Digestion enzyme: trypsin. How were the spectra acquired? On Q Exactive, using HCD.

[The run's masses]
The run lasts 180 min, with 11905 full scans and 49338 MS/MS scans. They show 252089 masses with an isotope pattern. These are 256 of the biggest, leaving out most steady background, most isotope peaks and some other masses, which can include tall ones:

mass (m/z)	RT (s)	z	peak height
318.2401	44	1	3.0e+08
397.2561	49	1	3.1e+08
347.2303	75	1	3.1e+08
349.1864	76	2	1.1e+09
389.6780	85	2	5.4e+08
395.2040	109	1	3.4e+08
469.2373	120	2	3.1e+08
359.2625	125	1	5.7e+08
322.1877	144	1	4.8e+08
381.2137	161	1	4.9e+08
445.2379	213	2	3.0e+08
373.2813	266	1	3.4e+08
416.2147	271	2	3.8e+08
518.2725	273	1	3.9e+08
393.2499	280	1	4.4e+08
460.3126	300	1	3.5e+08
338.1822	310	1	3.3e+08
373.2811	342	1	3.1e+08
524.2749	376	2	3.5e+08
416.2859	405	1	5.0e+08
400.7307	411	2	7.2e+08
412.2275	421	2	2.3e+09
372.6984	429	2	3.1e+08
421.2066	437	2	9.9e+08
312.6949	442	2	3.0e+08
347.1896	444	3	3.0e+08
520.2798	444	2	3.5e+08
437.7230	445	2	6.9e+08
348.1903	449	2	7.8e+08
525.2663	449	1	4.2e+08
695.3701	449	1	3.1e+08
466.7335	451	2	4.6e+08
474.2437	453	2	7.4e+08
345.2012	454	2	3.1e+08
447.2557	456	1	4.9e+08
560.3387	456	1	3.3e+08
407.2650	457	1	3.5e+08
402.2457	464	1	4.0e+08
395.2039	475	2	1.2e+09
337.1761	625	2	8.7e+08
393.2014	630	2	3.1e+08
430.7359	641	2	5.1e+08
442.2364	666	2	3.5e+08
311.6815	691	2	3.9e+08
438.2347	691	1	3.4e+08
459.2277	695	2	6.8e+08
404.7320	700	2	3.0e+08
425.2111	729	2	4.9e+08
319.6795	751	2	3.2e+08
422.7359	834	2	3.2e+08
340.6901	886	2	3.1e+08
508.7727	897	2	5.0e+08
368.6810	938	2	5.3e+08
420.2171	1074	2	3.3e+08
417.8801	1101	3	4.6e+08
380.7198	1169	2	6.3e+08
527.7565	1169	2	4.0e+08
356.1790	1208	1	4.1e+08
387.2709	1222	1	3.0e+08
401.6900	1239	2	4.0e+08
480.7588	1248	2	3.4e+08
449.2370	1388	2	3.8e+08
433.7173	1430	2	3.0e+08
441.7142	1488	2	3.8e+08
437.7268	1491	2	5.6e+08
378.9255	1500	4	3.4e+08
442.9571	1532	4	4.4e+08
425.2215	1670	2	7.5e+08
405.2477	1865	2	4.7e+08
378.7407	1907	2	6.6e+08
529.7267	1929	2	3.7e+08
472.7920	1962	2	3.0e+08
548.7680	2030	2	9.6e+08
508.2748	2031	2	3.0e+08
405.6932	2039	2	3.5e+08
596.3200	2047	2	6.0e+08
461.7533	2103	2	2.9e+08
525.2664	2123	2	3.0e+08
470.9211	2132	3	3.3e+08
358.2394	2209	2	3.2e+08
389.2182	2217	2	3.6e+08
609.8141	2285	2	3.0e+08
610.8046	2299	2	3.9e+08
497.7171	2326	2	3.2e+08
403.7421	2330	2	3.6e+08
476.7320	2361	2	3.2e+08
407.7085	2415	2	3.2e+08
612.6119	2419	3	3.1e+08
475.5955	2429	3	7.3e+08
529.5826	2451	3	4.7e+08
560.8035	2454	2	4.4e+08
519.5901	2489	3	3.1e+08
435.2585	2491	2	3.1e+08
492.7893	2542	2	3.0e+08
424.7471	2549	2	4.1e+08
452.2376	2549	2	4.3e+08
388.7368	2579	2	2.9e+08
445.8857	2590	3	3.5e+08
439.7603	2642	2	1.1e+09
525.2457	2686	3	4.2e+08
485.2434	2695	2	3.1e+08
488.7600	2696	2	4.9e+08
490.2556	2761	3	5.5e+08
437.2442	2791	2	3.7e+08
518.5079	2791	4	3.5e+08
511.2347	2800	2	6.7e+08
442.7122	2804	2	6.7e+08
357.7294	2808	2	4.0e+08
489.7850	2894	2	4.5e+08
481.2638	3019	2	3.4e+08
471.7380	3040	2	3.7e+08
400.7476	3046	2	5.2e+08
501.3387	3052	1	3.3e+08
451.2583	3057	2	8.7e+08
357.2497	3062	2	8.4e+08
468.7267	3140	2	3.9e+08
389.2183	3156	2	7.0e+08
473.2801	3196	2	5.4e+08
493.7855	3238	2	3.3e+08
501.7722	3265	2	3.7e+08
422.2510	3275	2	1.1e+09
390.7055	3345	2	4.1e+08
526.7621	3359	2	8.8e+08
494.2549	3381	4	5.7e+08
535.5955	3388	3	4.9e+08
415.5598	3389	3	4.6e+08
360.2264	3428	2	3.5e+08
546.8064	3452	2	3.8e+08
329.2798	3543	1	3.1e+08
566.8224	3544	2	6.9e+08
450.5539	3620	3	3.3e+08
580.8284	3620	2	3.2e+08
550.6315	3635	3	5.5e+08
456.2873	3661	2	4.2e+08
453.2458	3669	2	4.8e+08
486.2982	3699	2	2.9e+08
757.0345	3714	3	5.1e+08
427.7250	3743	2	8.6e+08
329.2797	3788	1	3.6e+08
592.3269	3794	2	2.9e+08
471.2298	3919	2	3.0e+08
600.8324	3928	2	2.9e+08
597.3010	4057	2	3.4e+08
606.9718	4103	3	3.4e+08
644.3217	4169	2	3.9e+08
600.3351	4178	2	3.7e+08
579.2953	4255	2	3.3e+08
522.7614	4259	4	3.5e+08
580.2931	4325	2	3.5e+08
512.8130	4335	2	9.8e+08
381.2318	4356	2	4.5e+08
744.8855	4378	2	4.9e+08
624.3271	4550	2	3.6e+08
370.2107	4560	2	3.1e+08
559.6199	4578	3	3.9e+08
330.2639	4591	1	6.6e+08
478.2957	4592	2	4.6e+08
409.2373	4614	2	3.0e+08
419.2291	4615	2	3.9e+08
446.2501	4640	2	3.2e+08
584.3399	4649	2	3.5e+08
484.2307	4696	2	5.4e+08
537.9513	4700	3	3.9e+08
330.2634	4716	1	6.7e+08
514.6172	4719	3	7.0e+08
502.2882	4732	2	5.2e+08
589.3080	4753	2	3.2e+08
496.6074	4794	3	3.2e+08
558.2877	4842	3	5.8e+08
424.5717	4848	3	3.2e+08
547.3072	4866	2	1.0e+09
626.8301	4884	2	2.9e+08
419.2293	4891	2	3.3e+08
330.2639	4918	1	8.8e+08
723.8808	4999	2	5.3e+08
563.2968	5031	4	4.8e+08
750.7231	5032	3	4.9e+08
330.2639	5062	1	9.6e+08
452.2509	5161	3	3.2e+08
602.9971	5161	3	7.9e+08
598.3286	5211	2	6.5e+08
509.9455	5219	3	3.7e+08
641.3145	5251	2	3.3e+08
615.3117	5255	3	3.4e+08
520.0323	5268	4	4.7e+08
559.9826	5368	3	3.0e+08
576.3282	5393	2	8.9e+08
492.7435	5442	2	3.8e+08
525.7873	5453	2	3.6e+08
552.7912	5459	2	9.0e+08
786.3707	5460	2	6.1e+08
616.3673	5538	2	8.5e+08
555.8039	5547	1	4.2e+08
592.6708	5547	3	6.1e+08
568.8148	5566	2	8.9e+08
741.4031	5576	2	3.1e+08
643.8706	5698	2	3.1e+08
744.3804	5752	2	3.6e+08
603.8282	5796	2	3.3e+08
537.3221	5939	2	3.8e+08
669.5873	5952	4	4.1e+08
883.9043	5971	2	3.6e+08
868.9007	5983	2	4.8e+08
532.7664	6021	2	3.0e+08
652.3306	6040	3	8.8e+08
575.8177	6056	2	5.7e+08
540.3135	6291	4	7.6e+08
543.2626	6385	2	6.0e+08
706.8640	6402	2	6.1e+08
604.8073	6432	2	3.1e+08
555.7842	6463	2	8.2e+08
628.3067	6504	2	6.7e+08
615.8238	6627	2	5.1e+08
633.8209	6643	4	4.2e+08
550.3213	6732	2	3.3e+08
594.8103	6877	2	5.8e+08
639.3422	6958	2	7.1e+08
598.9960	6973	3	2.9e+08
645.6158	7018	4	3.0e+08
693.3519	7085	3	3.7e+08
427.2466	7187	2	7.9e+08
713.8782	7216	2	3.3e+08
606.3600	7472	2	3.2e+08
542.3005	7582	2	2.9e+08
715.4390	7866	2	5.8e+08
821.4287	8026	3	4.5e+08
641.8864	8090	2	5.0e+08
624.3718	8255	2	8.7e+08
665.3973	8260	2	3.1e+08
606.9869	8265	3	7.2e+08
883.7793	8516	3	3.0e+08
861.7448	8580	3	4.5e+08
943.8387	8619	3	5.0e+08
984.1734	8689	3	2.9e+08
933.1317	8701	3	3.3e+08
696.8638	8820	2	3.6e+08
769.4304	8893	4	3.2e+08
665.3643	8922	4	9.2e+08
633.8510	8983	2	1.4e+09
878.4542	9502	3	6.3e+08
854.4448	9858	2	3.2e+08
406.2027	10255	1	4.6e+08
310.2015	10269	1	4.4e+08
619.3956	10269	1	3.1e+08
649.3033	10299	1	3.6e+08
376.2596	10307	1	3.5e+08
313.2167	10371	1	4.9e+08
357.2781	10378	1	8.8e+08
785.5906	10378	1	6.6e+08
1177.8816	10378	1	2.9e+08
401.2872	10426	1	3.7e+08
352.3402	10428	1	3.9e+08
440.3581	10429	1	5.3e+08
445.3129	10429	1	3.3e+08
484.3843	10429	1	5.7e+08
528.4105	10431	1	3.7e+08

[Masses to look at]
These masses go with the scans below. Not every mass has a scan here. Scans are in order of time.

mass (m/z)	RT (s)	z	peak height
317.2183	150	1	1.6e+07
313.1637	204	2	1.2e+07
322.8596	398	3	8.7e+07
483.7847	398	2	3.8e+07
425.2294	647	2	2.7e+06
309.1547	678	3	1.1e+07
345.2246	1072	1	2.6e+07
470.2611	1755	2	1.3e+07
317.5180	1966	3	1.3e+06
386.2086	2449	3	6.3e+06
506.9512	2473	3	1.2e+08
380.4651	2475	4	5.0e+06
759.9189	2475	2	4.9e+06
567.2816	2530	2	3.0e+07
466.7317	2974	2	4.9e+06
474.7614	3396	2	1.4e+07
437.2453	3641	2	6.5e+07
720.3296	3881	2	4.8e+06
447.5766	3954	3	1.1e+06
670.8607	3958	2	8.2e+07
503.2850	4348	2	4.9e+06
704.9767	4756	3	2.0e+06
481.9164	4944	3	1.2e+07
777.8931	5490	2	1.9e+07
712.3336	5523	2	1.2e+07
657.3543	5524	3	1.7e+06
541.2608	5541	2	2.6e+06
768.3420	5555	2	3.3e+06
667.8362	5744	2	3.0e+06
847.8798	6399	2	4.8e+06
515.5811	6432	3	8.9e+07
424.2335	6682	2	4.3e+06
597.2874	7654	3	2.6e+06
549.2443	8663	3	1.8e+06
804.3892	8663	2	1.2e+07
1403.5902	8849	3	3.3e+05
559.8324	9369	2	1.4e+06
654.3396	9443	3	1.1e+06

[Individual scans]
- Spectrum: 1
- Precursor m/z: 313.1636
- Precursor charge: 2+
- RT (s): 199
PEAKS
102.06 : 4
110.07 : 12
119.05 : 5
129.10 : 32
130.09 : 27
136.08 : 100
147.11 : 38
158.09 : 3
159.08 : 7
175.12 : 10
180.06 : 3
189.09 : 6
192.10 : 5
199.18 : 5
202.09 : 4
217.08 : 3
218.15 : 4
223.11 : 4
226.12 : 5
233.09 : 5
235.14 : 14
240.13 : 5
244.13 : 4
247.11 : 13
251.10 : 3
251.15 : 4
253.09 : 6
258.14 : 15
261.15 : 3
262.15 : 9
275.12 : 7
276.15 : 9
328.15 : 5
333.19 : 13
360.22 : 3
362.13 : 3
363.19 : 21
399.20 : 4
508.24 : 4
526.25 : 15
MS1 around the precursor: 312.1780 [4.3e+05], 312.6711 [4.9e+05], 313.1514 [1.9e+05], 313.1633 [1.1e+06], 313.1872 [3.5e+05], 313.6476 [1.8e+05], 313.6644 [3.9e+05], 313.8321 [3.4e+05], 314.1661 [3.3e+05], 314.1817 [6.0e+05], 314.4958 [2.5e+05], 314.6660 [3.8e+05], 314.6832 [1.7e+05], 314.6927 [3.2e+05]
Peaks accounted for: -
Proposed peptides: no confident match

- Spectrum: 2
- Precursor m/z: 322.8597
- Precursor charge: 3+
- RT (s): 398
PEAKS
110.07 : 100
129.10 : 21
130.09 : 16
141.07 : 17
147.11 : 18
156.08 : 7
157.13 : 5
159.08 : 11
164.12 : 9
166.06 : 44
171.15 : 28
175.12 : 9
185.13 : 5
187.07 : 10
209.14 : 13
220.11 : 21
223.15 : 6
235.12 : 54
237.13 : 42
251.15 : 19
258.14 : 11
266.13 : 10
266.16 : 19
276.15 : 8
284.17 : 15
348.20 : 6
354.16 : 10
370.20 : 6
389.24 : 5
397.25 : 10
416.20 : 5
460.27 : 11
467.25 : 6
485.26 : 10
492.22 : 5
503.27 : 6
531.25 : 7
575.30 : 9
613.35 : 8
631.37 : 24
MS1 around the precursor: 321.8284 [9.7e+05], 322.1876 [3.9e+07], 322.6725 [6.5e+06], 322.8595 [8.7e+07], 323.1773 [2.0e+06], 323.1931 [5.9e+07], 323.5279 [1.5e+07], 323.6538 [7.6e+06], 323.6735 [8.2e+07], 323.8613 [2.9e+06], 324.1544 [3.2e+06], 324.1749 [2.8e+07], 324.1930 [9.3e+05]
Peaks accounted for:
110.07 → immonium H
171.15 → a_2
631.37 → y_5
129.10 → y_1-H2O
266.16 → y_2-H2O
147.11 → y_1
130.09 → y_1-NH3
284.17 → y_2
485.26 → int(HPHL)
397.25 → y_3
348.20 → int(PHL)
Proposed peptides:
- VVHPHLHK (prob. 98%)

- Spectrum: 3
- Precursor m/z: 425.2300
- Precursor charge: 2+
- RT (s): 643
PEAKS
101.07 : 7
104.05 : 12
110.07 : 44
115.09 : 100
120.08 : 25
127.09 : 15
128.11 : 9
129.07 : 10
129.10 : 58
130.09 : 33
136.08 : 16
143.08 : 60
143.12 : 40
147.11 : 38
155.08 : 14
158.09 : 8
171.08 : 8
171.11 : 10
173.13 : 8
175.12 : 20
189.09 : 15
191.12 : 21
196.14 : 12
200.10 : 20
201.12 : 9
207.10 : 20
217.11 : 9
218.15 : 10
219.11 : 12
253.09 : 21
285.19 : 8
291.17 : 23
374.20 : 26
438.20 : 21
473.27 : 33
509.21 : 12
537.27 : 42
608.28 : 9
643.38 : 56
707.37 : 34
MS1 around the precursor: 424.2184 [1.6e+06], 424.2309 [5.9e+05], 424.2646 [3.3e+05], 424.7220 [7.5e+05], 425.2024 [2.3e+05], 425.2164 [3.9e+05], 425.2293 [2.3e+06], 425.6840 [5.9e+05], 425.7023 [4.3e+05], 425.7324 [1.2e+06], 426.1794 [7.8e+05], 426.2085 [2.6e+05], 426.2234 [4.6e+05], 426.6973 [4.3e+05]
Peaks accounted for:
115.09 → a_2
143.08 → b_2
129.10 → y_1-H2O
643.38 → y_7-CH4SO
537.27 → y_5
143.12 → int(GI-CO)
147.11 → y_1
707.37 → y_7
473.27 → y_5-CH4SO
130.09 → y_1-NH3
374.20 → y_4-CH4SO
291.17 → y_3
438.20 → y_4
200.10 → b_3
104.05 → immonium M
171.11 → int(GI)
129.07 → int(AG)
101.07 → int(AG-CO)
Proposed peptides:
- AAGIVM(+15.99)GSK (prob. 99%)

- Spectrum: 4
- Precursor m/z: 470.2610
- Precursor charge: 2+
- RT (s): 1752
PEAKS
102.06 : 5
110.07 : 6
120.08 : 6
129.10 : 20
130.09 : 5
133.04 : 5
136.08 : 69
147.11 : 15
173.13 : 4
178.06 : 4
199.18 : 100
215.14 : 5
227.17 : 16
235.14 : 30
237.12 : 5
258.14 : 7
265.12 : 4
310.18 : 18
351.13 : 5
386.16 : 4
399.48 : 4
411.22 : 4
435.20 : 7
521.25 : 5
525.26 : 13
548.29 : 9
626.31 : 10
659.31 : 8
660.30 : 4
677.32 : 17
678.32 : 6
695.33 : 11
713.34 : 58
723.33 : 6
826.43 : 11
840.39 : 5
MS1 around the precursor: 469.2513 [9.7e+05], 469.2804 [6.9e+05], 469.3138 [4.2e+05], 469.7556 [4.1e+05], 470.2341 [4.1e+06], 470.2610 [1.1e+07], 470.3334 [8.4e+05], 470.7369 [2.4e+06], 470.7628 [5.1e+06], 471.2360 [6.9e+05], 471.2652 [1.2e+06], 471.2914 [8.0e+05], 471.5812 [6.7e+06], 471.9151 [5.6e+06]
Peaks accounted for:
199.18 → a_2
136.08 → immonium Y
713.34 → y_7
129.10 → y_1-H2O
310.18 → y_2
227.17 → b_2
147.11 → y_1
525.26 → y_5
826.43 → y_8
695.33 → y_7-H2O
626.31 → y_6
130.09 → y_1-NH3
237.12 → int(TY-CO)
265.12 → int(TY)
411.22 → y_3
Proposed peptides:
- LLSTGGTYK (prob. 70%)
- ILSTGGTYK (prob. 25%)
I/L variants: identical fragment masses.

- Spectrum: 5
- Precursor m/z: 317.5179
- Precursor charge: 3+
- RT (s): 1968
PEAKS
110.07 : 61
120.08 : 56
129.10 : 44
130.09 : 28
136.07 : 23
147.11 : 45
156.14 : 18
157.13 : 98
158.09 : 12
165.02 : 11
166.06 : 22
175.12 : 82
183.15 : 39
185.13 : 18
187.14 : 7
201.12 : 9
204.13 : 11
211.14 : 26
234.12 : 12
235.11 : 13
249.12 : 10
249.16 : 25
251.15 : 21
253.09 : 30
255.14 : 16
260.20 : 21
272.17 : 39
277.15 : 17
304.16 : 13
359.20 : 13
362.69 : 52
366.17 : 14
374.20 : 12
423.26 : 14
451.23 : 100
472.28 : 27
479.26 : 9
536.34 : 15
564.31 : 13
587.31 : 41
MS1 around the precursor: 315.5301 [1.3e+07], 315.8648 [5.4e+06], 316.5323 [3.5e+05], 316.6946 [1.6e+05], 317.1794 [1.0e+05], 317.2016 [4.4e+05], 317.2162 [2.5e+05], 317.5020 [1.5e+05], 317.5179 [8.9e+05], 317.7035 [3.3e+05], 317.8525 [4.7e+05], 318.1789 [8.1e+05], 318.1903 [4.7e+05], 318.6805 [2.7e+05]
Peaks accounted for:
175.12 → y_1
110.07 → immonium H
362.69 → y_6²⁺
587.31 → y_5
272.17 → y_2
472.28 → y_4
255.14 → y_2-NH3
366.17 → int(IHD)
359.20 → y_3
158.09 → y_1-NH3
479.26 → b_4
Proposed peptides:
- LIHDLSPR (prob. 99%)

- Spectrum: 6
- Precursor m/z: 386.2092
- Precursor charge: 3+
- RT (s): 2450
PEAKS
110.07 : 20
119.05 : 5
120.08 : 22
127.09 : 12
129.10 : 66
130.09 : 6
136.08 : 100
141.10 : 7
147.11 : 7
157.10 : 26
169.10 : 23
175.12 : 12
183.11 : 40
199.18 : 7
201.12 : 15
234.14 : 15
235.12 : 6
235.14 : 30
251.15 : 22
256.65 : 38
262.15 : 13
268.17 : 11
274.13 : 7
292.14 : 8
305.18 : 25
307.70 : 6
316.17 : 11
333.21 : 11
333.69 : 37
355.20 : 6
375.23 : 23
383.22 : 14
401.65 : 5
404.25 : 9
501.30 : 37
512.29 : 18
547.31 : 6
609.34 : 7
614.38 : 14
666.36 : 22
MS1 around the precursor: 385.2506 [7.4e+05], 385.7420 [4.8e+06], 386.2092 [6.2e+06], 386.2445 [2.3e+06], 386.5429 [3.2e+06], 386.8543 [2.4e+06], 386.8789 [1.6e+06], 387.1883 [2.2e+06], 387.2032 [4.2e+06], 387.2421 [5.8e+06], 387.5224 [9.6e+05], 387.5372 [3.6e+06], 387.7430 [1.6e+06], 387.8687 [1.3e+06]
Peaks accounted for: -
Proposed peptides: no peptide assigned

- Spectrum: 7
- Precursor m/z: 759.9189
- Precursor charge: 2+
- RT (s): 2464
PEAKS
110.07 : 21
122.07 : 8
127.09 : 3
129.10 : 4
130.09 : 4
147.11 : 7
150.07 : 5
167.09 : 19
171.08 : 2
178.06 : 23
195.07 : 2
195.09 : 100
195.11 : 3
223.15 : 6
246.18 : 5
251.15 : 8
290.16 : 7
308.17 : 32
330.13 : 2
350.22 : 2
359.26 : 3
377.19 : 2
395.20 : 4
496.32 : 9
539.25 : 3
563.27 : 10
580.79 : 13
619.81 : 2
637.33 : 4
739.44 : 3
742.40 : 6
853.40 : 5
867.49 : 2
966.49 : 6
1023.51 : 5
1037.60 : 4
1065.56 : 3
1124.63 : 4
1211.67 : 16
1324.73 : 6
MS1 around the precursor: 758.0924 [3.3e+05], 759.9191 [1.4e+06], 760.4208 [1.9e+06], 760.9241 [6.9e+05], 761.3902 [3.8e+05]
Peaks accounted for:
195.09 → b_2
308.17 → b_3
110.07 → immonium H
167.09 → a_2
1211.67 → y_12
580.79 → b_12²⁺
496.32 → y_4
251.15 → int(HL)
290.16 → b_3-H2O
147.11 → y_1
1324.73 → y_13
223.15 → int(HL-CO)
246.18 → y_2
1023.51 → b_11
1037.60 → y_10
129.10 → y_1-H2O
1124.63 → y_11
130.09 → y_1-NH3
395.20 → b_4
637.33 → b_13²⁺
359.26 → y_3
739.44 → y_7
539.25 → b_6
350.22 → int(VHI)
377.19 → b_4-H2O
867.49 → y_8
Proposed peptides:
- GHLSSGLQSGVHIVK (prob. 99%)

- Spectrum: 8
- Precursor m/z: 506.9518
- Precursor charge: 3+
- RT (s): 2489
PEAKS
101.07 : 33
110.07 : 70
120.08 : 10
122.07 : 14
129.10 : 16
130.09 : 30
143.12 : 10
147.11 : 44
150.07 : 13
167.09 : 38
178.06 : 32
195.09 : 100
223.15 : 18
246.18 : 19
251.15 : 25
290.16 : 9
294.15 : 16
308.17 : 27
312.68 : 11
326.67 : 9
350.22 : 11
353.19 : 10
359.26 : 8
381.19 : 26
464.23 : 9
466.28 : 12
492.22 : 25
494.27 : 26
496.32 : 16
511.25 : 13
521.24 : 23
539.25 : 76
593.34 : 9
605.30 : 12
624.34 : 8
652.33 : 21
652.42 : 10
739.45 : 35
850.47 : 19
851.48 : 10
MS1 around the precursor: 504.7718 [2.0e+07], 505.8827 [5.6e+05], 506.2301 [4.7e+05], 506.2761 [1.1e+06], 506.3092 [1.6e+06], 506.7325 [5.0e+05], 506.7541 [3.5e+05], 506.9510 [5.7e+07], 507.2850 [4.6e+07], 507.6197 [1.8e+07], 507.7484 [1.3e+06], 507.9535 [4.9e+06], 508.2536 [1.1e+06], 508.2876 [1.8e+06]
Same neutral mass as scan 7, in a different charge state and at about the same time. Shared peaks include scan 7's b_2, b_3, b_6, y_1, y_2, y_3, y_4 and y_7.
Peaks accounted for:
195.09 → b_2
539.25 → b_6
110.07 → immonium H
147.11 → y_1
167.09 → a_2
739.45 → y_7
101.07 → immonium Q
130.09 → y_1-NH3
308.17 → b_3
381.19 → int(SGVH)
251.15 → int(HL)
521.24 → b_6-H2O
652.33 → b_7
246.18 → y_2
850.47 → y_8-NH3
223.15 → int(HL-CO)
129.10 → y_1-H2O
496.32 → y_4
294.15 → int(GVH)
350.22 → int(VHI)
652.42 → y_6
464.23 → b_5-H2O
290.16 → b_3-H2O
326.67 → b_7²⁺
359.26 → y_3
624.34 → a_7
Proposed peptides:
- GHLSSGLQSGVHIVK (prob. 99%)

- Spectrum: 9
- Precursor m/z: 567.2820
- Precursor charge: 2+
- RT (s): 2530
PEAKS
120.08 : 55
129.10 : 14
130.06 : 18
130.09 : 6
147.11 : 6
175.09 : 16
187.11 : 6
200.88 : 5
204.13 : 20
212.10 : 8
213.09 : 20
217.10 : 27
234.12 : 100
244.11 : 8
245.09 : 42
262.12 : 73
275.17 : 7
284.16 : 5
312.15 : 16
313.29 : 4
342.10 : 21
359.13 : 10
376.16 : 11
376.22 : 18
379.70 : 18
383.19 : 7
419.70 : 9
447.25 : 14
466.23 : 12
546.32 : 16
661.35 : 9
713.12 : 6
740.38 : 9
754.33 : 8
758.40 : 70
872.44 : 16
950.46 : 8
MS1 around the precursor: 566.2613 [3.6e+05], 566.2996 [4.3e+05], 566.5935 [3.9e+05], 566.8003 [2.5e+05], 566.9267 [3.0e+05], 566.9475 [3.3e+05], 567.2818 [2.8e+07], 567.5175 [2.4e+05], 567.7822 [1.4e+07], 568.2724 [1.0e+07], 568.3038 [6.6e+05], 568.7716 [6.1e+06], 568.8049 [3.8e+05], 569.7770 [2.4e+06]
Peaks accounted for:
234.12 → a_2
262.12 → b_2
758.40 → y_8
120.08 → immonium F
245.09 → b_2-NH3
204.13 → y_2
213.09 → int(PD)
376.22 → y_4
379.70 → y_8²⁺
312.15 → int(PDV)
872.44 → y_9
546.32 → y_6
447.25 → y_5
129.10 → y_1-H2O
376.16 → b_3
359.13 → b_3-NH3
740.38 → y_8-H2O
661.35 → y_7
244.11 → b_2-H2O
212.10 → int(NP)
275.17 → y_3
383.19 → int(PDVA)
130.09 → y_1-NH3
187.11 → y_2-NH3
147.11 → y_1
Proposed peptides:
- NFNPDVATAGK (prob. 99%)

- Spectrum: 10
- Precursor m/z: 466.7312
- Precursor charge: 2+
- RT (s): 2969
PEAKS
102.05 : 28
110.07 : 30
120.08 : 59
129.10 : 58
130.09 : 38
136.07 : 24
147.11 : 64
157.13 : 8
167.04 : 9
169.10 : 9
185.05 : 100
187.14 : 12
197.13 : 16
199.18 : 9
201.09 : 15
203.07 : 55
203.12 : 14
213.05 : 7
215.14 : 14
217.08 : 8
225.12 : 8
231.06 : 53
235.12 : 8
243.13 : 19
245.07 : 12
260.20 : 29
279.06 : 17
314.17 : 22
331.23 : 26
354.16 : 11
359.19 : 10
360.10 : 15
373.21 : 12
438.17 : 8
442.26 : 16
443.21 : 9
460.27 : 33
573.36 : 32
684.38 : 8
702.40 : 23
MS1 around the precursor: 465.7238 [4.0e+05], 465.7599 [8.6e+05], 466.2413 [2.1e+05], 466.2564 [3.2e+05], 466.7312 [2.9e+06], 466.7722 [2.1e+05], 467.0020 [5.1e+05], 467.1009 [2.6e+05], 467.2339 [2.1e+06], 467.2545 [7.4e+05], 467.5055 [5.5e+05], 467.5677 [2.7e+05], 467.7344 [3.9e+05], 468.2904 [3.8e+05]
Peaks accounted for:
147.11 → y_1
129.10 → y_1-H2O
203.07 → a_2
231.06 → b_2
130.09 → y_1-NH3
460.27 → y_4
573.36 → y_5
260.20 → y_2
102.05 → immonium E
331.23 → y_3
702.40 → y_6
314.17 → int(IEA)
243.13 → int(EI)
442.26 → y_4-H2O
201.09 → int(EA)
360.10 → b_3
215.14 → int(EI-CO)
245.07 → int(DE)
443.21 → int(EIEA)
217.08 → int(DE-CO)
684.38 → y_6-H2O
225.12 → int(EI-H2O)
213.05 → b_2-H2O
Proposed peptides:
- DDEIEALK (prob. 99%)

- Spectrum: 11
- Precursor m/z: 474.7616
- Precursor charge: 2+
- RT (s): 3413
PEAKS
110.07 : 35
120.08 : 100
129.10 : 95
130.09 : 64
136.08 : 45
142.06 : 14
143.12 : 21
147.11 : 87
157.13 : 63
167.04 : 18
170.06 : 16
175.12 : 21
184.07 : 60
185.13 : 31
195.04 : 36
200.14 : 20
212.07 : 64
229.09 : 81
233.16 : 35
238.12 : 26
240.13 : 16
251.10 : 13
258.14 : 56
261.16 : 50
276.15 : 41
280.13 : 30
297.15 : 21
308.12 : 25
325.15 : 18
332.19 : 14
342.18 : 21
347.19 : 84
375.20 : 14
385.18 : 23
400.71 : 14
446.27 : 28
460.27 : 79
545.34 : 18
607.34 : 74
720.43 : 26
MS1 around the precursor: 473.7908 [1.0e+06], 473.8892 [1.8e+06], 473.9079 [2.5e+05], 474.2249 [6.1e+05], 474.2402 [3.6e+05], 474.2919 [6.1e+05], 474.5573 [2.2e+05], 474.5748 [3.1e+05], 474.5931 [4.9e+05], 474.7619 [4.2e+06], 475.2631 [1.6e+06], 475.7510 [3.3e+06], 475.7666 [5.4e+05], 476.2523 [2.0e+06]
Peaks accounted for: -
Proposed peptides: no confident match

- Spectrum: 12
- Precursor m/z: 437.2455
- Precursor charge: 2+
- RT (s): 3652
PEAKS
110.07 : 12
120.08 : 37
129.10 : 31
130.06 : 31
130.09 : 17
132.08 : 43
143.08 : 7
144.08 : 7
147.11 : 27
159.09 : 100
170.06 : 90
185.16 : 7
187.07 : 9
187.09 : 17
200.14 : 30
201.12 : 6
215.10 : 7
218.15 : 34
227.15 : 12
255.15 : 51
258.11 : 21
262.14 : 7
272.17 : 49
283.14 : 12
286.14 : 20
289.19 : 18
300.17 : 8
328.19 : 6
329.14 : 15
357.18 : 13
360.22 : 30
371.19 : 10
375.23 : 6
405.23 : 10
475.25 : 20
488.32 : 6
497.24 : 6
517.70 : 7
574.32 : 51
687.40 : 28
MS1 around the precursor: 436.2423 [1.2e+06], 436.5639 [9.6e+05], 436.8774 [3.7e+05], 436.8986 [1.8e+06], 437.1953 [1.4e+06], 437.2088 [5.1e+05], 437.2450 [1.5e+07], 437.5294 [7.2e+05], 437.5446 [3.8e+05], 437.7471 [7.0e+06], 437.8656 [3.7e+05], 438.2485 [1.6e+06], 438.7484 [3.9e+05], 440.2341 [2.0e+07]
Peaks accounted for:
159.09 → immonium W
574.32 → y_6
272.17 → a_2
218.15 → y_2
129.10 → y_1-H2O
360.22 → y_4
687.40 → y_7
147.11 → y_1
258.11 → int(DAA)
286.14 → int(VDA)
475.25 → y_5
289.19 → y_3
130.09 → y_1-NH3
329.14 → int(DAAA)
357.18 → int(VDAA)
187.07 → int(DA)
300.17 → b_2
143.08 → int(AA)
215.10 → int(VD)
201.12 → y_2-NH3
328.19 → int(LVD)
Proposed peptides:
- WLVDAAAK (prob. 99%)

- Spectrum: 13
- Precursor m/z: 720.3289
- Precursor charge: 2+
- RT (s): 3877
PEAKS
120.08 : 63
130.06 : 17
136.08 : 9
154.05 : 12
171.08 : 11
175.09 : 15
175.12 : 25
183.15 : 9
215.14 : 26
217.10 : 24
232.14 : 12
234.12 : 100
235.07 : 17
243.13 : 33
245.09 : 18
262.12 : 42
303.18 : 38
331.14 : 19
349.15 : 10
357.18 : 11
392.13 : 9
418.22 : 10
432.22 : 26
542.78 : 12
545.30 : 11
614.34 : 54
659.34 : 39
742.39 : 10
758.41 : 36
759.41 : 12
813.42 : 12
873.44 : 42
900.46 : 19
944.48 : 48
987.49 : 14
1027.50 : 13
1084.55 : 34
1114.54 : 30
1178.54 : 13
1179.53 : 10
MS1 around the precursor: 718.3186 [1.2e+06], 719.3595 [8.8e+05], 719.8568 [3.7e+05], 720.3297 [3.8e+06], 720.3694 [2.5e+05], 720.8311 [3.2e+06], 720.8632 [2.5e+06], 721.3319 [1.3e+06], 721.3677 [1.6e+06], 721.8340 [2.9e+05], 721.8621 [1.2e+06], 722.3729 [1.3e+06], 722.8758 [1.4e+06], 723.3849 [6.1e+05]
Peaks accounted for:
234.12 → a_2
120.08 → immonium F
944.48 → y_9
262.12 → b_2
873.44 → y_8
659.34 → y_6
303.18 → y_3
758.41 → y_7
243.13 → int(IE)
1114.54 → y_11-CH4SO
215.14 → int(IE-CO)
432.22 → y_4
175.12 → y_1
331.14 → b_3-H2O
245.09 → b_2-NH3
235.07 → int(SM(+15.99))
1178.54 → y_11
545.30 → y_5
357.18 → int(NIE)
349.15 → b_3
Proposed peptides:
- NFSM(+15.99)ADVNIEGAR (prob. 99%)

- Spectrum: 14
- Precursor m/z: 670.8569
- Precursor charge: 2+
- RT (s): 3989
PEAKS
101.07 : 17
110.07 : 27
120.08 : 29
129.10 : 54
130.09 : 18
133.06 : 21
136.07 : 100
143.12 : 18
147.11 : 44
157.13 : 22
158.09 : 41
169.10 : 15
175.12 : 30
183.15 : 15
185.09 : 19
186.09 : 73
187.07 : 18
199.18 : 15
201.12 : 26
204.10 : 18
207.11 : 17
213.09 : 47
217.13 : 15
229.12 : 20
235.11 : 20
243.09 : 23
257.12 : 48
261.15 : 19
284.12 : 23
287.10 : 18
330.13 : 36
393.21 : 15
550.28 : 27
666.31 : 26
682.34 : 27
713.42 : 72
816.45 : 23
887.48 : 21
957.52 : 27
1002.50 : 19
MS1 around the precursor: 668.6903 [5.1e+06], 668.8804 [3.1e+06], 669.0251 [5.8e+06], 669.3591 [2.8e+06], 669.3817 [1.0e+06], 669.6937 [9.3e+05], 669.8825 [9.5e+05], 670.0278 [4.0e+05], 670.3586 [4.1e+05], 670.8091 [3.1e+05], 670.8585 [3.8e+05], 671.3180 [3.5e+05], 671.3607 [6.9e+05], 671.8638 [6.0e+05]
Peaks accounted for:
129.10 → y_1-H2O
147.11 → y_1
550.28 → y_11²⁺
816.45 → y_8
887.48 → y_9
1002.50 → y_10
261.15 → y_2
130.09 → y_1-NH3
101.07 → a_2
Proposed peptides:
- AGIPDATGAINVNK (prob. 90%)

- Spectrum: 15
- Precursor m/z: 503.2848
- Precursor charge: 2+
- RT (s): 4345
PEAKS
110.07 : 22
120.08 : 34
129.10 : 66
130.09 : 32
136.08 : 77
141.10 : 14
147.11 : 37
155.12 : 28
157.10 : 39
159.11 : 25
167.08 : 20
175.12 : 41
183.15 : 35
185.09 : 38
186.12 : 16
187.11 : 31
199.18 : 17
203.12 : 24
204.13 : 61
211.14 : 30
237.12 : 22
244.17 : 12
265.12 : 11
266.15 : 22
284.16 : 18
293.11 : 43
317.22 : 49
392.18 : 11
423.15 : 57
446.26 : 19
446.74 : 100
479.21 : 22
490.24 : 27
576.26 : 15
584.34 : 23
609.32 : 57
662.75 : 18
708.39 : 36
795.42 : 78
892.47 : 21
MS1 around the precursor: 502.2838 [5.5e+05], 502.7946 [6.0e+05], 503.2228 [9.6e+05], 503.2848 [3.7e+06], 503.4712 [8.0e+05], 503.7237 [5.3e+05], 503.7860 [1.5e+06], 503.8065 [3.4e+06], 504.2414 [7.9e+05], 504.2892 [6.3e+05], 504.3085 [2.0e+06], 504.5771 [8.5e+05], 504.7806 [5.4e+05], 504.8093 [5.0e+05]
Peaks accounted for:
446.74 → y_8²⁺
795.42 → y_7
136.08 → immonium Y
129.10 → y_1-H2O
204.13 → y_2
609.32 → y_5
317.22 → y_3
293.11 → int(YE)
157.10 → int(PS-CO)
185.09 → int(PS)
147.11 → y_1
708.39 → y_6
183.15 → a_2
130.09 → y_1-NH3
187.11 → y_2-NH3
211.14 → b_2
266.15 → int(PSV-H2O)
479.21 → int(SVYE)
892.47 → y_8
167.08 → int(PS-H2O)
446.26 → y_4
284.16 → int(PSV)
186.12 → y_2-H2O
576.26 → int(PSVYE)
265.12 → int(YE-CO)
Proposed peptides:
- LPSVYEIGK (prob. 99%)

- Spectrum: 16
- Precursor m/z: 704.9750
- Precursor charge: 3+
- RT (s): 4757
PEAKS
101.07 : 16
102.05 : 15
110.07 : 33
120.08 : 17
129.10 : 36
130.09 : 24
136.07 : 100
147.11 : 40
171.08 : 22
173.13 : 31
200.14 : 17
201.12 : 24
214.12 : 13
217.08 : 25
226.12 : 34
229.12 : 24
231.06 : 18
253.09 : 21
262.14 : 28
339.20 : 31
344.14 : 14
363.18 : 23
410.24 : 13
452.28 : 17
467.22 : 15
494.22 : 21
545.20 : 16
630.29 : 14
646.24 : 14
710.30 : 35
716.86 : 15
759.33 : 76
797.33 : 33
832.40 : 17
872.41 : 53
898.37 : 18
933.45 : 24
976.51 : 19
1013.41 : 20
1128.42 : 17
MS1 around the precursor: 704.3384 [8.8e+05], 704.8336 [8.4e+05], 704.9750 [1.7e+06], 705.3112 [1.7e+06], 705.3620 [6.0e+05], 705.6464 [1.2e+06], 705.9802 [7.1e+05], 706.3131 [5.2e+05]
Peaks accounted for:
136.07 → immonium Y
759.33 → b_6
872.41 → b_7
147.11 → y_1
129.10 → y_1-H2O
710.30 → y_6
797.33 → y_7
110.07 → immonium H
262.14 → y_2
217.08 → int(DT)
130.09 → y_1-NH3
201.12 → int(ID-CO)
229.12 → int(ID)
363.18 → y_3
253.09 → int(HD)
494.22 → y_4
1013.41 → y_9
898.37 → y_8
231.06 → int(DD)
1128.42 → y_10
545.20 → int(HDYE)
102.05 → immonium E
467.22 → b_4
344.14 → int(IDD)
630.29 → b_5
Proposed peptides:
- ITHDYEIIDDTSSEMTDK (prob. 99%)

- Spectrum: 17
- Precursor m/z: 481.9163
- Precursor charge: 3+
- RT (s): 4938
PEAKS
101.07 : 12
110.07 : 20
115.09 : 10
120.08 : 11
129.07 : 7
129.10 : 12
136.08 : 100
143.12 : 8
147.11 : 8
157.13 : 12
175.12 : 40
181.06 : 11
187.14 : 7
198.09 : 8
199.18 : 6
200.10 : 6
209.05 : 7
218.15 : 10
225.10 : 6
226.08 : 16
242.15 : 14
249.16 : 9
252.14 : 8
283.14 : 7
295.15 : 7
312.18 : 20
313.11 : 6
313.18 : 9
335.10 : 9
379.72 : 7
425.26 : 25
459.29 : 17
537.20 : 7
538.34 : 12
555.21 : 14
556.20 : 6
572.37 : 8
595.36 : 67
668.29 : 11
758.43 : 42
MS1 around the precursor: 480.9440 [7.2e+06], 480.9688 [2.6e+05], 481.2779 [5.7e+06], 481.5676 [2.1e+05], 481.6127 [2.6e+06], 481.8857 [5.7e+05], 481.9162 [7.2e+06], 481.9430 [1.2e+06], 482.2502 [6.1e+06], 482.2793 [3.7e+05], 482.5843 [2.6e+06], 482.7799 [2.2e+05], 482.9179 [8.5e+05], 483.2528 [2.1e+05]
Peaks accounted for:
136.08 → immonium Y
595.36 → y_5
758.43 → y_6
175.12 → y_1
425.26 → y_3
110.07 → immonium H
312.18 → y_2
226.08 → b_2-NH3
555.21 → b_6-H2O
538.34 → y_4
101.07 → a_1
668.29 → b_7-H2O
295.15 → y_2-NH3
379.72 → y_6²⁺
225.10 → b_2-H2O
556.20 → b_6-NH3
Proposed peptides:
- QNGDSALYGLIHR (prob. 99%)

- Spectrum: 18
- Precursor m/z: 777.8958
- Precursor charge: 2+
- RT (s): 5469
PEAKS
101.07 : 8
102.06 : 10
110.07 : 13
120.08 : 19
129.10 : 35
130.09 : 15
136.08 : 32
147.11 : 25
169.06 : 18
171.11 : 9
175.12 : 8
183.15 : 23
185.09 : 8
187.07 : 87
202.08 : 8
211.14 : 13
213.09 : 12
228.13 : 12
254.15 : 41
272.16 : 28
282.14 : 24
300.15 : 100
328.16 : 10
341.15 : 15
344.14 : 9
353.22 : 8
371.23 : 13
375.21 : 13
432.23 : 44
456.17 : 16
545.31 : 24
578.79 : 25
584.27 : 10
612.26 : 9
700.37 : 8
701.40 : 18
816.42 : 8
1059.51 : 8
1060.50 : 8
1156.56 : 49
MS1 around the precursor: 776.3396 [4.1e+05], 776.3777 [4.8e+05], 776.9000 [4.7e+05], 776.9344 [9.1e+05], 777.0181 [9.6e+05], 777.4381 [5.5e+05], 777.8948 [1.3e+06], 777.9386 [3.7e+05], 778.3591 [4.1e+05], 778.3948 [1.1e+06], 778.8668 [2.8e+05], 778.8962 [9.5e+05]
Peaks accounted for:
300.15 → b_3
187.07 → b_2
1156.56 → y_11
432.23 → y_4
129.10 → y_1-H2O
272.16 → a_3
147.11 → y_1
578.79 → y_11²⁺
282.14 → b_3-H2O
545.31 → y_5
701.40 → y_7
169.06 → b_2-H2O
456.17 → int(PDQD)
341.15 → int(PDQ)
130.09 → y_1-NH3
375.21 → y_3
213.09 → int(PD)
102.06 → a_1
612.26 → int(PDQDGV)
171.11 → int(GI)
101.07 → immonium Q
1059.51 → y_10
185.09 → int(PD-CO)
Proposed peptides:
- EGIVPDQDGVIGPMK (prob. 99%)

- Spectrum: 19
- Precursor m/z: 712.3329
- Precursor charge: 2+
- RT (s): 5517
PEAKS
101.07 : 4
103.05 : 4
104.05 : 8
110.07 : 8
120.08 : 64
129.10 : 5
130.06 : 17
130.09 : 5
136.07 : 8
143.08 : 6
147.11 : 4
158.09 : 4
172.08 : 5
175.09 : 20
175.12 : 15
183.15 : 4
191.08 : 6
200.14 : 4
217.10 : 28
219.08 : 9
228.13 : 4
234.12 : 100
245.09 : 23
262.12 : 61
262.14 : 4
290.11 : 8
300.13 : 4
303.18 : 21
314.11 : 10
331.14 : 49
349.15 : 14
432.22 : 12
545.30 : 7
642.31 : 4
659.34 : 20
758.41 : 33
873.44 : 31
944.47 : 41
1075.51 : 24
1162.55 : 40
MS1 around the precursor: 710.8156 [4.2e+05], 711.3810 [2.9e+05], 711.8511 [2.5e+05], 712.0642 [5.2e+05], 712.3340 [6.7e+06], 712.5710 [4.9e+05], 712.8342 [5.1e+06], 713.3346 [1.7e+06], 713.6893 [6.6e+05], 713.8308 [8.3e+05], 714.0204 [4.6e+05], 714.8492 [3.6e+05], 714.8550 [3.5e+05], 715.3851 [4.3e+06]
Against scan 13, this peptide measures about 15.99 Da lighter. Shared peaks include scan 13's y_1, y_3, y_4, y_5, y_6, y_7, y_8 and y_9. Moved by the same mass: that scan's y_11 to 1162.55.
Peaks accounted for:
234.12 → a_2
120.08 → immonium F
262.12 → b_2
331.14 → b_3-H2O
944.47 → y_9
1162.55 → y_11
758.41 → y_7
873.44 → y_8
1075.51 → y_10
245.09 → b_2-NH3
303.18 → y_3
659.34 → y_6
175.12 → y_1
349.15 → b_3
432.22 → y_4
219.08 → int(SM)
290.11 → int(SMA)
104.05 → immonium M
545.30 → y_5
191.08 → int(SM-CO)
158.09 → y_1-NH3
200.14 → int(NI-CO)
228.13 → int(NI)
642.31 → y_6-NH3
Proposed peptides:
- NFSMADVNIEGAR (prob. 99%)

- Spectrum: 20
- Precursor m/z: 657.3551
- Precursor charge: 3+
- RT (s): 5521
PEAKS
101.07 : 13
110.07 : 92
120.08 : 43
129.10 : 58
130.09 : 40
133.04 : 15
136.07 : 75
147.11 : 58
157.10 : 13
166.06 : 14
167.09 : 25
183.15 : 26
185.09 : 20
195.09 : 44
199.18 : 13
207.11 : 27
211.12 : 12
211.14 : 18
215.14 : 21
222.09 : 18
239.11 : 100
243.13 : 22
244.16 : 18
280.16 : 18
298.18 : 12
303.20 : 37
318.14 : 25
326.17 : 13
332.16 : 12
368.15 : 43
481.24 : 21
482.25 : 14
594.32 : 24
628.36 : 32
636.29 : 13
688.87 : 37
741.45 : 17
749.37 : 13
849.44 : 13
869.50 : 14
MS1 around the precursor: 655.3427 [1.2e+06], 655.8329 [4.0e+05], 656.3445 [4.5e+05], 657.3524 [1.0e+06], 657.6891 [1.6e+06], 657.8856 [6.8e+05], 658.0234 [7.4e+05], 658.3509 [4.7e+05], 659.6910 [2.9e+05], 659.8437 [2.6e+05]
Peaks accounted for:
239.11 → b_2
110.07 → immonium H
147.11 → y_1
129.10 → y_1-H2O
368.15 → b_3
130.09 → y_1-NH3
303.20 → y_3
688.87 → y_12²⁺
628.36 → y_6
183.15 → int(IP-CO)
594.32 → b_5
243.13 → int(EL)
215.14 → int(EL-CO)
481.24 → b_4
211.14 → int(IP)
741.45 → y_7
133.04 → immonium C(cam)
869.50 → y_8
101.07 → immonium Q
157.10 → int(GV)
749.37 → int(PLC(+57.02)HQL)
326.17 → int(PLD)
636.29 → int(PLC(+57.02)HQ)
211.12 → a_2
Proposed peptides:
- THELIPLC(+57.02)HQLPLDGVK (prob. 99%)

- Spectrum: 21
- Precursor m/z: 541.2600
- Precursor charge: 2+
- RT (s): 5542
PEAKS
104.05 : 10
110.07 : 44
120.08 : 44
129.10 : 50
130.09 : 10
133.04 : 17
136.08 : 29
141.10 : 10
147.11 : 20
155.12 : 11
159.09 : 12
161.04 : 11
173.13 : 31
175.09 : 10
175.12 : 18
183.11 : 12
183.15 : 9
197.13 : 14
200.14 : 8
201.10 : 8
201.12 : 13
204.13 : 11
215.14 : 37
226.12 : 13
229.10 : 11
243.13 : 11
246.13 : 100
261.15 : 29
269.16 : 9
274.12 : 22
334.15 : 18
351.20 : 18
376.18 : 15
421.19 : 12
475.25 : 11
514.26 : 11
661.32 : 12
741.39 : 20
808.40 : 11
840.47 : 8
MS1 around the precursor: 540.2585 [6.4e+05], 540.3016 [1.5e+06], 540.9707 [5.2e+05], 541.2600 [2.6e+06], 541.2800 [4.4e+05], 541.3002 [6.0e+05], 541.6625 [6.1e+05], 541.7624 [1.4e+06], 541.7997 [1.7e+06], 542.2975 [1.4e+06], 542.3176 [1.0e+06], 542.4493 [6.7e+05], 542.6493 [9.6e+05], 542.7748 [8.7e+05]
Peaks accounted for:
246.13 → a_2
129.10 → y_1-H2O
120.08 → immonium F
261.15 → y_2
274.12 → b_2
147.11 → y_1
334.15 → int(FW)
133.04 → a_1
376.18 → y_3
421.19 → b_3
661.32 → y_5
159.09 → immonium W
808.40 → y_6
475.25 → y_4
130.09 → y_1-NH3
Proposed peptides:
- C(+57.02)LFWVDNK (prob. 99%)

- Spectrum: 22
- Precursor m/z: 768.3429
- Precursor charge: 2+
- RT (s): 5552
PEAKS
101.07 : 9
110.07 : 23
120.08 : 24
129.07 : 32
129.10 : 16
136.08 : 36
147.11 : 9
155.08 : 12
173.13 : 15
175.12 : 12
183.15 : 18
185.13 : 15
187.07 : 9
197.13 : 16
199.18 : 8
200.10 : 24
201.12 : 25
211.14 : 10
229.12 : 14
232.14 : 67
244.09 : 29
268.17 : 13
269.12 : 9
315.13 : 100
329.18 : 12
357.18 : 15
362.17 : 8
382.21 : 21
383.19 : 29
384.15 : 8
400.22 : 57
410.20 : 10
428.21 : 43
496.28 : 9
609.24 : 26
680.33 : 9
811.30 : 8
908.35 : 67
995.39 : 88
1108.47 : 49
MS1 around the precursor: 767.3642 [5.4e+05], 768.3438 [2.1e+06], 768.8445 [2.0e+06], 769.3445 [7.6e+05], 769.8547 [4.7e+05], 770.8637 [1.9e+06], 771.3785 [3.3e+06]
Peaks accounted for:
315.13 → b_4
995.39 → y_9
908.35 → y_8
232.14 → y_2
400.22 → a_5
1108.47 → y_10
428.21 → b_5
129.07 → b_2
244.09 → int(GAD)
609.24 → y_5
201.12 → int(IS)
200.10 → b_3
357.18 → int(GADI)
173.13 → int(IS-CO)
229.12 → int(DI)
175.12 → y_1
410.20 → b_5-H2O
187.07 → int(AD)
101.07 → a_2
811.30 → y_7
Proposed peptides:
- AGADIISPSDMMDGR (prob. 99%)

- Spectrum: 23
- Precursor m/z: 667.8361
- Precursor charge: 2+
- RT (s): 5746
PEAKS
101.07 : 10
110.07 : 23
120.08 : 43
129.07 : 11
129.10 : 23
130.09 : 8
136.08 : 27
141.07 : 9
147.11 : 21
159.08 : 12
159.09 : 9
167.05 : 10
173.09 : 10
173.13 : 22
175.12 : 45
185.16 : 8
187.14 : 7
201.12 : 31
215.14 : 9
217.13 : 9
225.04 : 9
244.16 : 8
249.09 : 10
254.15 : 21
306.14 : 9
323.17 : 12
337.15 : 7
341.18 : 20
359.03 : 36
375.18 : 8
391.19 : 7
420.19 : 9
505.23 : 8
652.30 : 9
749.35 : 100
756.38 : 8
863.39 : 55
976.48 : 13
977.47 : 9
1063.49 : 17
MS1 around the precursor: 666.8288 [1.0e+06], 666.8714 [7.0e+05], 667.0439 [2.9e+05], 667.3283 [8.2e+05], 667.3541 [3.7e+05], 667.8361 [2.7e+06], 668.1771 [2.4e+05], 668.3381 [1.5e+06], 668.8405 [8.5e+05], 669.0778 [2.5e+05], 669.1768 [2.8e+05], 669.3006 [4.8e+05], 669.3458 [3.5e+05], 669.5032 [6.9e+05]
Peaks accounted for:
749.35 → y_6
863.39 → y_7
175.12 → y_1
120.08 → immonium F
201.12 → int(LS)
173.13 → int(LS-CO)
254.15 → b_3-H2O
341.18 → b_4-H2O
976.48 → y_8
159.08 → b_2
652.30 → y_5
141.07 → b_2-H2O
215.14 → int(TL)
505.23 → y_4
375.18 → y_6²⁺
244.16 → a_3
391.19 → y_3
187.14 → int(TL-CO)
Proposed peptides:
- GTLSLNPFNTDR (prob. 99%)

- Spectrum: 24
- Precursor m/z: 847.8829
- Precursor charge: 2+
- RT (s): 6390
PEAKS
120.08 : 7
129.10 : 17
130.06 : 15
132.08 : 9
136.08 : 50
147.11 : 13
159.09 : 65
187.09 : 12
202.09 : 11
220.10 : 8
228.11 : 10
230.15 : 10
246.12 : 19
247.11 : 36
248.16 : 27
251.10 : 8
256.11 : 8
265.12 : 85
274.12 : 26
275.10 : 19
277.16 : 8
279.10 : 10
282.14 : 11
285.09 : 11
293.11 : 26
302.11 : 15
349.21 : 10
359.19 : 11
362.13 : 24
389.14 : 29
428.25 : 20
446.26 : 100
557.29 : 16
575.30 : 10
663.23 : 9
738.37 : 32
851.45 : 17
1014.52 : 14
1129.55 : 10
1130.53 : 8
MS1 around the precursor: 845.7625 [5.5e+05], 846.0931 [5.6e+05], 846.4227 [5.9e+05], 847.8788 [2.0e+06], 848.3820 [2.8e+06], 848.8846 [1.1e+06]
Peaks accounted for:
446.26 → y_4
265.12 → a_2
159.09 → immonium W
136.08 → immonium Y
738.37 → y_6
389.14 → int(SWD)
248.16 → y_2
293.11 → b_2
274.12 → int(SW)
362.13 → b_3-H2O
428.25 → y_4-H2O
275.10 → b_2-H2O
246.12 → int(SW-CO)
129.10 → y_1-H2O
851.45 → y_7
557.29 → y_5-H2O
302.11 → int(WD)
1014.52 → y_8
147.11 → y_1
230.15 → y_2-H2O
349.21 → y_3
279.10 → int(DY)
575.30 → y_5
1129.55 → y_9
663.23 → b_5-H2O
277.16 → int(YI)
256.11 → int(SW-H2O)
251.10 → int(YS)
Proposed peptides:
- EYSWDYIYEPTTK (prob. 99%)

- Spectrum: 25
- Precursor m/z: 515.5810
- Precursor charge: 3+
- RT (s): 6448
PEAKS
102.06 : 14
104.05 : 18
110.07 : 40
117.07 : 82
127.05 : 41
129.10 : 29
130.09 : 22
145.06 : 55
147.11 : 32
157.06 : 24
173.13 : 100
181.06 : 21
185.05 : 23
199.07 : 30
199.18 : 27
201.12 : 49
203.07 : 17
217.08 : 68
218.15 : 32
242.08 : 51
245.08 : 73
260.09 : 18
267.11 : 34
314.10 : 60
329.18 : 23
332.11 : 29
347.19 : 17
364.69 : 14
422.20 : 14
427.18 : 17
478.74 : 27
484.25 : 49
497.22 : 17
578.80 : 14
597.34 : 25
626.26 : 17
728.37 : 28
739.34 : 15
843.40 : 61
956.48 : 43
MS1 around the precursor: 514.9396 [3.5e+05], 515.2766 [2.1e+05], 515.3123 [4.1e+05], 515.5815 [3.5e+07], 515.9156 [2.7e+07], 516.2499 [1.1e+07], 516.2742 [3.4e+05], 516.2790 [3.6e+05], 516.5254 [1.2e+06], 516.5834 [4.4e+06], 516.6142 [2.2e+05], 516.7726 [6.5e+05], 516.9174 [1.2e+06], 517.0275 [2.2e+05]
Peaks accounted for:
117.07 → a_2
245.08 → int(DE)
217.08 → int(ES)
843.40 → y_7
314.10 → int(SDE-H2O)
145.06 → b_2
242.08 → b_3-H2O
201.12 → y_2-NH3
484.25 → y_4
956.48 → y_8
127.05 → b_2-H2O
110.07 → immonium H
267.11 → int(HE)
147.11 → y_1
218.15 → y_2
199.07 → int(ES-H2O)
129.10 → y_1-H2O
332.11 → int(SDE)
728.37 → y_6
478.74 → y_8²⁺
185.05 → int(SD-H2O)
329.18 → y_3-H2O
130.09 → y_1-NH3
260.09 → b_3
104.05 → immonium M
347.19 → y_3
497.22 → int(DMLH)
203.07 → int(SD)
422.20 → y_7²⁺
364.69 → y_6²⁺
102.06 → immonium E
578.80 → y_10²⁺
Proposed peptides:
- GSDESLLDMLHEAK (prob. 99%)

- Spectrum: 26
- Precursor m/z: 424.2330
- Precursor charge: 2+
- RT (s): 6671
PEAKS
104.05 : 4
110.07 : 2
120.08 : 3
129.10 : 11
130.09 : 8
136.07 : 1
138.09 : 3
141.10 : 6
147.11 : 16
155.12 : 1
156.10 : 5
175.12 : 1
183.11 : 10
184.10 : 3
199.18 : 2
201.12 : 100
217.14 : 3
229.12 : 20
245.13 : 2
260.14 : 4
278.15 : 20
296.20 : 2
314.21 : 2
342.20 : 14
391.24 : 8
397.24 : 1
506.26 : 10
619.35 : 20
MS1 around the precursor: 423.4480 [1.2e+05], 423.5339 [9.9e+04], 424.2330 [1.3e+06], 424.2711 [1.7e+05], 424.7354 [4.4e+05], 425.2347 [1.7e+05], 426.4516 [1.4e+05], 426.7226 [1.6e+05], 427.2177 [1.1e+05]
Peaks accounted for:
201.12 → a_2
619.35 → y_5
229.12 → b_2
278.15 → y_2
147.11 → y_1
342.20 → b_3
129.10 → y_1-H2O
506.26 → y_4
391.24 → y_3
130.09 → y_1-NH3
104.05 → immonium M
260.14 → y_2-H2O
217.14 → int(IM-CO)
314.21 → a_3
245.13 → int(IM)
Proposed peptides:
- DLLDIMK (prob. 95%)

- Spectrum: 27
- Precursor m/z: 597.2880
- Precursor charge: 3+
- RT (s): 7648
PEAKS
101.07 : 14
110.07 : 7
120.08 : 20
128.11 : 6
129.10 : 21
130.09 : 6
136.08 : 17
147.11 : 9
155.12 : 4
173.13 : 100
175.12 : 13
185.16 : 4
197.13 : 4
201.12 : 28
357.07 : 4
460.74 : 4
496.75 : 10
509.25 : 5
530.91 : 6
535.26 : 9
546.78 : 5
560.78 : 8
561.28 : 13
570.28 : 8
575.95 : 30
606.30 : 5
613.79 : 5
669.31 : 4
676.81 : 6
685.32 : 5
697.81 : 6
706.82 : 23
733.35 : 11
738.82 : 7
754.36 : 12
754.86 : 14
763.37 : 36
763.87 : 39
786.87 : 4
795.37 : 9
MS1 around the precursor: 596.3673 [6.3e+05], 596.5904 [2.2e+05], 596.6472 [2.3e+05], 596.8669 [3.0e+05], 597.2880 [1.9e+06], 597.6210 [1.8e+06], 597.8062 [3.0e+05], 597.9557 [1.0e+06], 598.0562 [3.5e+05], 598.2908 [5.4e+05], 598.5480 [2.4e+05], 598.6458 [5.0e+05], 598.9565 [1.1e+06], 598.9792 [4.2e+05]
Peaks accounted for: -
Proposed peptides: not identified

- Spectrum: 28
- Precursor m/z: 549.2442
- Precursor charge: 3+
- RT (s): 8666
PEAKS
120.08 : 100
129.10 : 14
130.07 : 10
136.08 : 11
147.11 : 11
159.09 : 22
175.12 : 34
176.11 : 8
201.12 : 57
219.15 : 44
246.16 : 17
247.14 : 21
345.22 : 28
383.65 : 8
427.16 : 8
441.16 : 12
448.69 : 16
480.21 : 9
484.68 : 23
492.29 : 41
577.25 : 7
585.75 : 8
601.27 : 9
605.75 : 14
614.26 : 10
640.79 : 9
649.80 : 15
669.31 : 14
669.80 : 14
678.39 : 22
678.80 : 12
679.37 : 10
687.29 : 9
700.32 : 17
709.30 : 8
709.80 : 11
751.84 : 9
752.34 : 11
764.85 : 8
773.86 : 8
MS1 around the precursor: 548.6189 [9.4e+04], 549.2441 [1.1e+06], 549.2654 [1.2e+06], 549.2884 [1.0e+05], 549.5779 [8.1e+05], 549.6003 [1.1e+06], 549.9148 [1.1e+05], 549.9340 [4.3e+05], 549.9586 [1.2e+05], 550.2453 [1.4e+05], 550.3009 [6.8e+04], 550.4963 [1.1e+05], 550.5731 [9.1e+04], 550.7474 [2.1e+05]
Peaks accounted for:
120.08 → immonium F
201.12 → a_2
219.15 → int(FV-CO)
492.29 → y_4
175.12 → y_1
345.22 → y_3
159.09 → immonium W
247.14 → int(FV)
246.16 → y_2
700.32 → y_12-H2O²⁺
669.31 → b_6-H2O
709.80 → y_12²⁺ isotope
601.27 → y_10²⁺
480.21 → y_8²⁺
709.30 → y_12²⁺
Proposed peptides:
- DLTDIEGADWFVAR and a potassium ion in place of a proton (+37.956 Da), position not fixed by the fragments (prob. 90%)

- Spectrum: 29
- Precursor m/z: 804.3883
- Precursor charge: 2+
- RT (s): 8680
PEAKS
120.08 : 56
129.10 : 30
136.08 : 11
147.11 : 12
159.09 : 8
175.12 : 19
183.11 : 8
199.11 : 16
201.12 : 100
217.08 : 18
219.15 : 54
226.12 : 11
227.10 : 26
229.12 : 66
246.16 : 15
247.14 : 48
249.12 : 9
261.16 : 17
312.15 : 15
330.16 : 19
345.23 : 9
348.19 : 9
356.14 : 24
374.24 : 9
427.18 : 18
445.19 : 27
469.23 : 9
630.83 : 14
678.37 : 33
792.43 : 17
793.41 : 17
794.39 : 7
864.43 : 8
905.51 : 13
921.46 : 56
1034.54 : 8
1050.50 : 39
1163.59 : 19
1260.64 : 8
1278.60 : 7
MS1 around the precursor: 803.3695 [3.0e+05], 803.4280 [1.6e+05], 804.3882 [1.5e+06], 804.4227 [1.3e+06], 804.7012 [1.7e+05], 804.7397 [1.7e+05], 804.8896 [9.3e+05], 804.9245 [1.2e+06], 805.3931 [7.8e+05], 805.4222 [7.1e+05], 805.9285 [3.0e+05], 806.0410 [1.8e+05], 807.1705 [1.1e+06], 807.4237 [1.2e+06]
Relative to scan 28, the neutral mass is about 37.95 Da lighter. Shared peaks include scan 28's y_1, y_2 and y_3.
Peaks accounted for:
201.12 → a_2
229.12 → b_2
120.08 → immonium F
921.46 → y_8
219.15 → int(FV-CO)
247.14 → int(FV)
1050.50 → y_9
678.37 → y_5
445.19 → b_4
175.12 → y_1
330.16 → b_3
1163.59 → y_10
427.18 → b_4-H2O
217.08 → int(TD)
246.16 → y_2
312.15 → b_3-H2O
345.23 → y_3
159.09 → immonium W
864.43 → y_7
1278.60 → y_11
Proposed peptides:
- DLTDIEGADWFVAR (prob. 99%)

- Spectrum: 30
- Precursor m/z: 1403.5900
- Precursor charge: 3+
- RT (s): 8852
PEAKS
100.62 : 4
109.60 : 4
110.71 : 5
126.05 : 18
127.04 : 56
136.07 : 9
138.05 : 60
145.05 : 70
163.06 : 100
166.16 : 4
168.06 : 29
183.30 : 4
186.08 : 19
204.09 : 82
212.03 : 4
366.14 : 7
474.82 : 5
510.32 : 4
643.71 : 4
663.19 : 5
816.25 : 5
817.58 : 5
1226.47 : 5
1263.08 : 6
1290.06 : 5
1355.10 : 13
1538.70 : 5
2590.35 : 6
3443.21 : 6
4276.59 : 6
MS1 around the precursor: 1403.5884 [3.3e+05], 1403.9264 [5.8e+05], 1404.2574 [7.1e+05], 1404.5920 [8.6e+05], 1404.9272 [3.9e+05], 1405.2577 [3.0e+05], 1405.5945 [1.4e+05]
Peaks accounted for: -
Proposed peptides: no peptide assigned

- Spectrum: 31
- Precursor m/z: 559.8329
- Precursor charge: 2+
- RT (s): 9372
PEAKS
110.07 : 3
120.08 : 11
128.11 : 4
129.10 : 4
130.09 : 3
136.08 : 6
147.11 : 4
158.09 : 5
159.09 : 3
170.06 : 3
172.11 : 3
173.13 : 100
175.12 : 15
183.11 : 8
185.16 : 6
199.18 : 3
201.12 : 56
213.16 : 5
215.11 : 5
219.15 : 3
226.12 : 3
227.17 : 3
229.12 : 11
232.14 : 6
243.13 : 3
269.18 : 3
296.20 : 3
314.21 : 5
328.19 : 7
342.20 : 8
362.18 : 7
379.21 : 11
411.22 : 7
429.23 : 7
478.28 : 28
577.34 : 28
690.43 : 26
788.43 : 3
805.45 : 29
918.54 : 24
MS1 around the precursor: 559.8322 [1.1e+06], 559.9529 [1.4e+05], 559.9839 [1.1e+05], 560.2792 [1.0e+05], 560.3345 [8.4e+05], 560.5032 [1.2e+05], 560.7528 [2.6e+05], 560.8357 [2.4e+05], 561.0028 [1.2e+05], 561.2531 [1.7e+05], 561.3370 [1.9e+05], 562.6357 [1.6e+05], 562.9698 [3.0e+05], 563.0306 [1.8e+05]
Peaks accounted for: -
Proposed peptides: no confident match

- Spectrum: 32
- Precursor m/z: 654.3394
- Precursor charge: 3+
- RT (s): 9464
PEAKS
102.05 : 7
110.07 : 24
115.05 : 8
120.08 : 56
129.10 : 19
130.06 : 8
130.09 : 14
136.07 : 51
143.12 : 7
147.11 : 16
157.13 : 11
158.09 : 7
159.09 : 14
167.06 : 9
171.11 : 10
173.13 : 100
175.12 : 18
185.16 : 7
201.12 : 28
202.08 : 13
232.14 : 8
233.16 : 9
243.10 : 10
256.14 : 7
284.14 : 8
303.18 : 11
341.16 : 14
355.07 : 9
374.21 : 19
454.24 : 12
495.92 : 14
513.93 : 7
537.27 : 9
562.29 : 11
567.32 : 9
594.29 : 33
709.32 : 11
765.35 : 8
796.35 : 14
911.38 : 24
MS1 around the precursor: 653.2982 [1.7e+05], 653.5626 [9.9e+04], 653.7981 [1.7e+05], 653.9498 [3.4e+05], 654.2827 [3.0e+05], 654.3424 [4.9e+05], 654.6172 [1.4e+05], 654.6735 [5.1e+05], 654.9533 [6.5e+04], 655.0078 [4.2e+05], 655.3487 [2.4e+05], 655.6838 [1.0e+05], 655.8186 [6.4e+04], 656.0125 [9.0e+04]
Peaks accounted for: -
Proposed peptides: unknown

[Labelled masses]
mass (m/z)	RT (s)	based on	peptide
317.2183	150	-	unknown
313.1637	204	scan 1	unknown
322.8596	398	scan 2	VVHPHLHK
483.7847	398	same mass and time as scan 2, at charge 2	VVHPHLHK
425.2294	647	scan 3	AAGIVM(+15.99)GSK
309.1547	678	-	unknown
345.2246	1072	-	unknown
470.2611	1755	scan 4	LLSTGGTYK (I or L uncertain)
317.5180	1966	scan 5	LIHDLSPR
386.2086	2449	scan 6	unknown
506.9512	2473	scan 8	GHLSSGLQSGVHIVK
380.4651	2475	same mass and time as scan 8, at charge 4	GHLSSGLQSGVHIVK
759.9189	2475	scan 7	GHLSSGLQSGVHIVK
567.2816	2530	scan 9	NFNPDVATAGK
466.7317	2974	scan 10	DDEIEALK
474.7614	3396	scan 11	unknown
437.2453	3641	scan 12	WLVDAAAK
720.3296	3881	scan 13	NFSM(+15.99)ADVNIEGAR
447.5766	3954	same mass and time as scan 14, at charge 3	AGIPDATGAINVNK
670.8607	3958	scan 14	AGIPDATGAINVNK
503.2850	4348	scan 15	LPSVYEIGK
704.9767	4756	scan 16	ITHDYEIIDDTSSEMTDK
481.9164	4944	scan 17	QNGDSALYGLIHR
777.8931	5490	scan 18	EGIVPDQDGVIGPMK
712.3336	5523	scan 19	NFSMADVNIEGAR
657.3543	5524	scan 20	THELIPLC(+57.02)HQLPLDGVK
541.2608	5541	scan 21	C(+57.02)LFWVDNK
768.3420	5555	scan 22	AGADIISPSDMMDGR
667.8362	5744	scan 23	GTLSLNPFNTDR
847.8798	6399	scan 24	EYSWDYIYEPTTK
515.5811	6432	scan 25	GSDESLLDMLHEAK
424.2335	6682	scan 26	DLLDIMK
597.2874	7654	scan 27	unknown
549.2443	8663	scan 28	DLTDIEGADWFVAR with a potassium ion in place of a proton (+37.956 Da) (unlocalised)
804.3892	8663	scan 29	DLTDIEGADWFVAR
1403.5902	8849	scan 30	unknown
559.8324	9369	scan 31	unknown
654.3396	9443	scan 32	unknown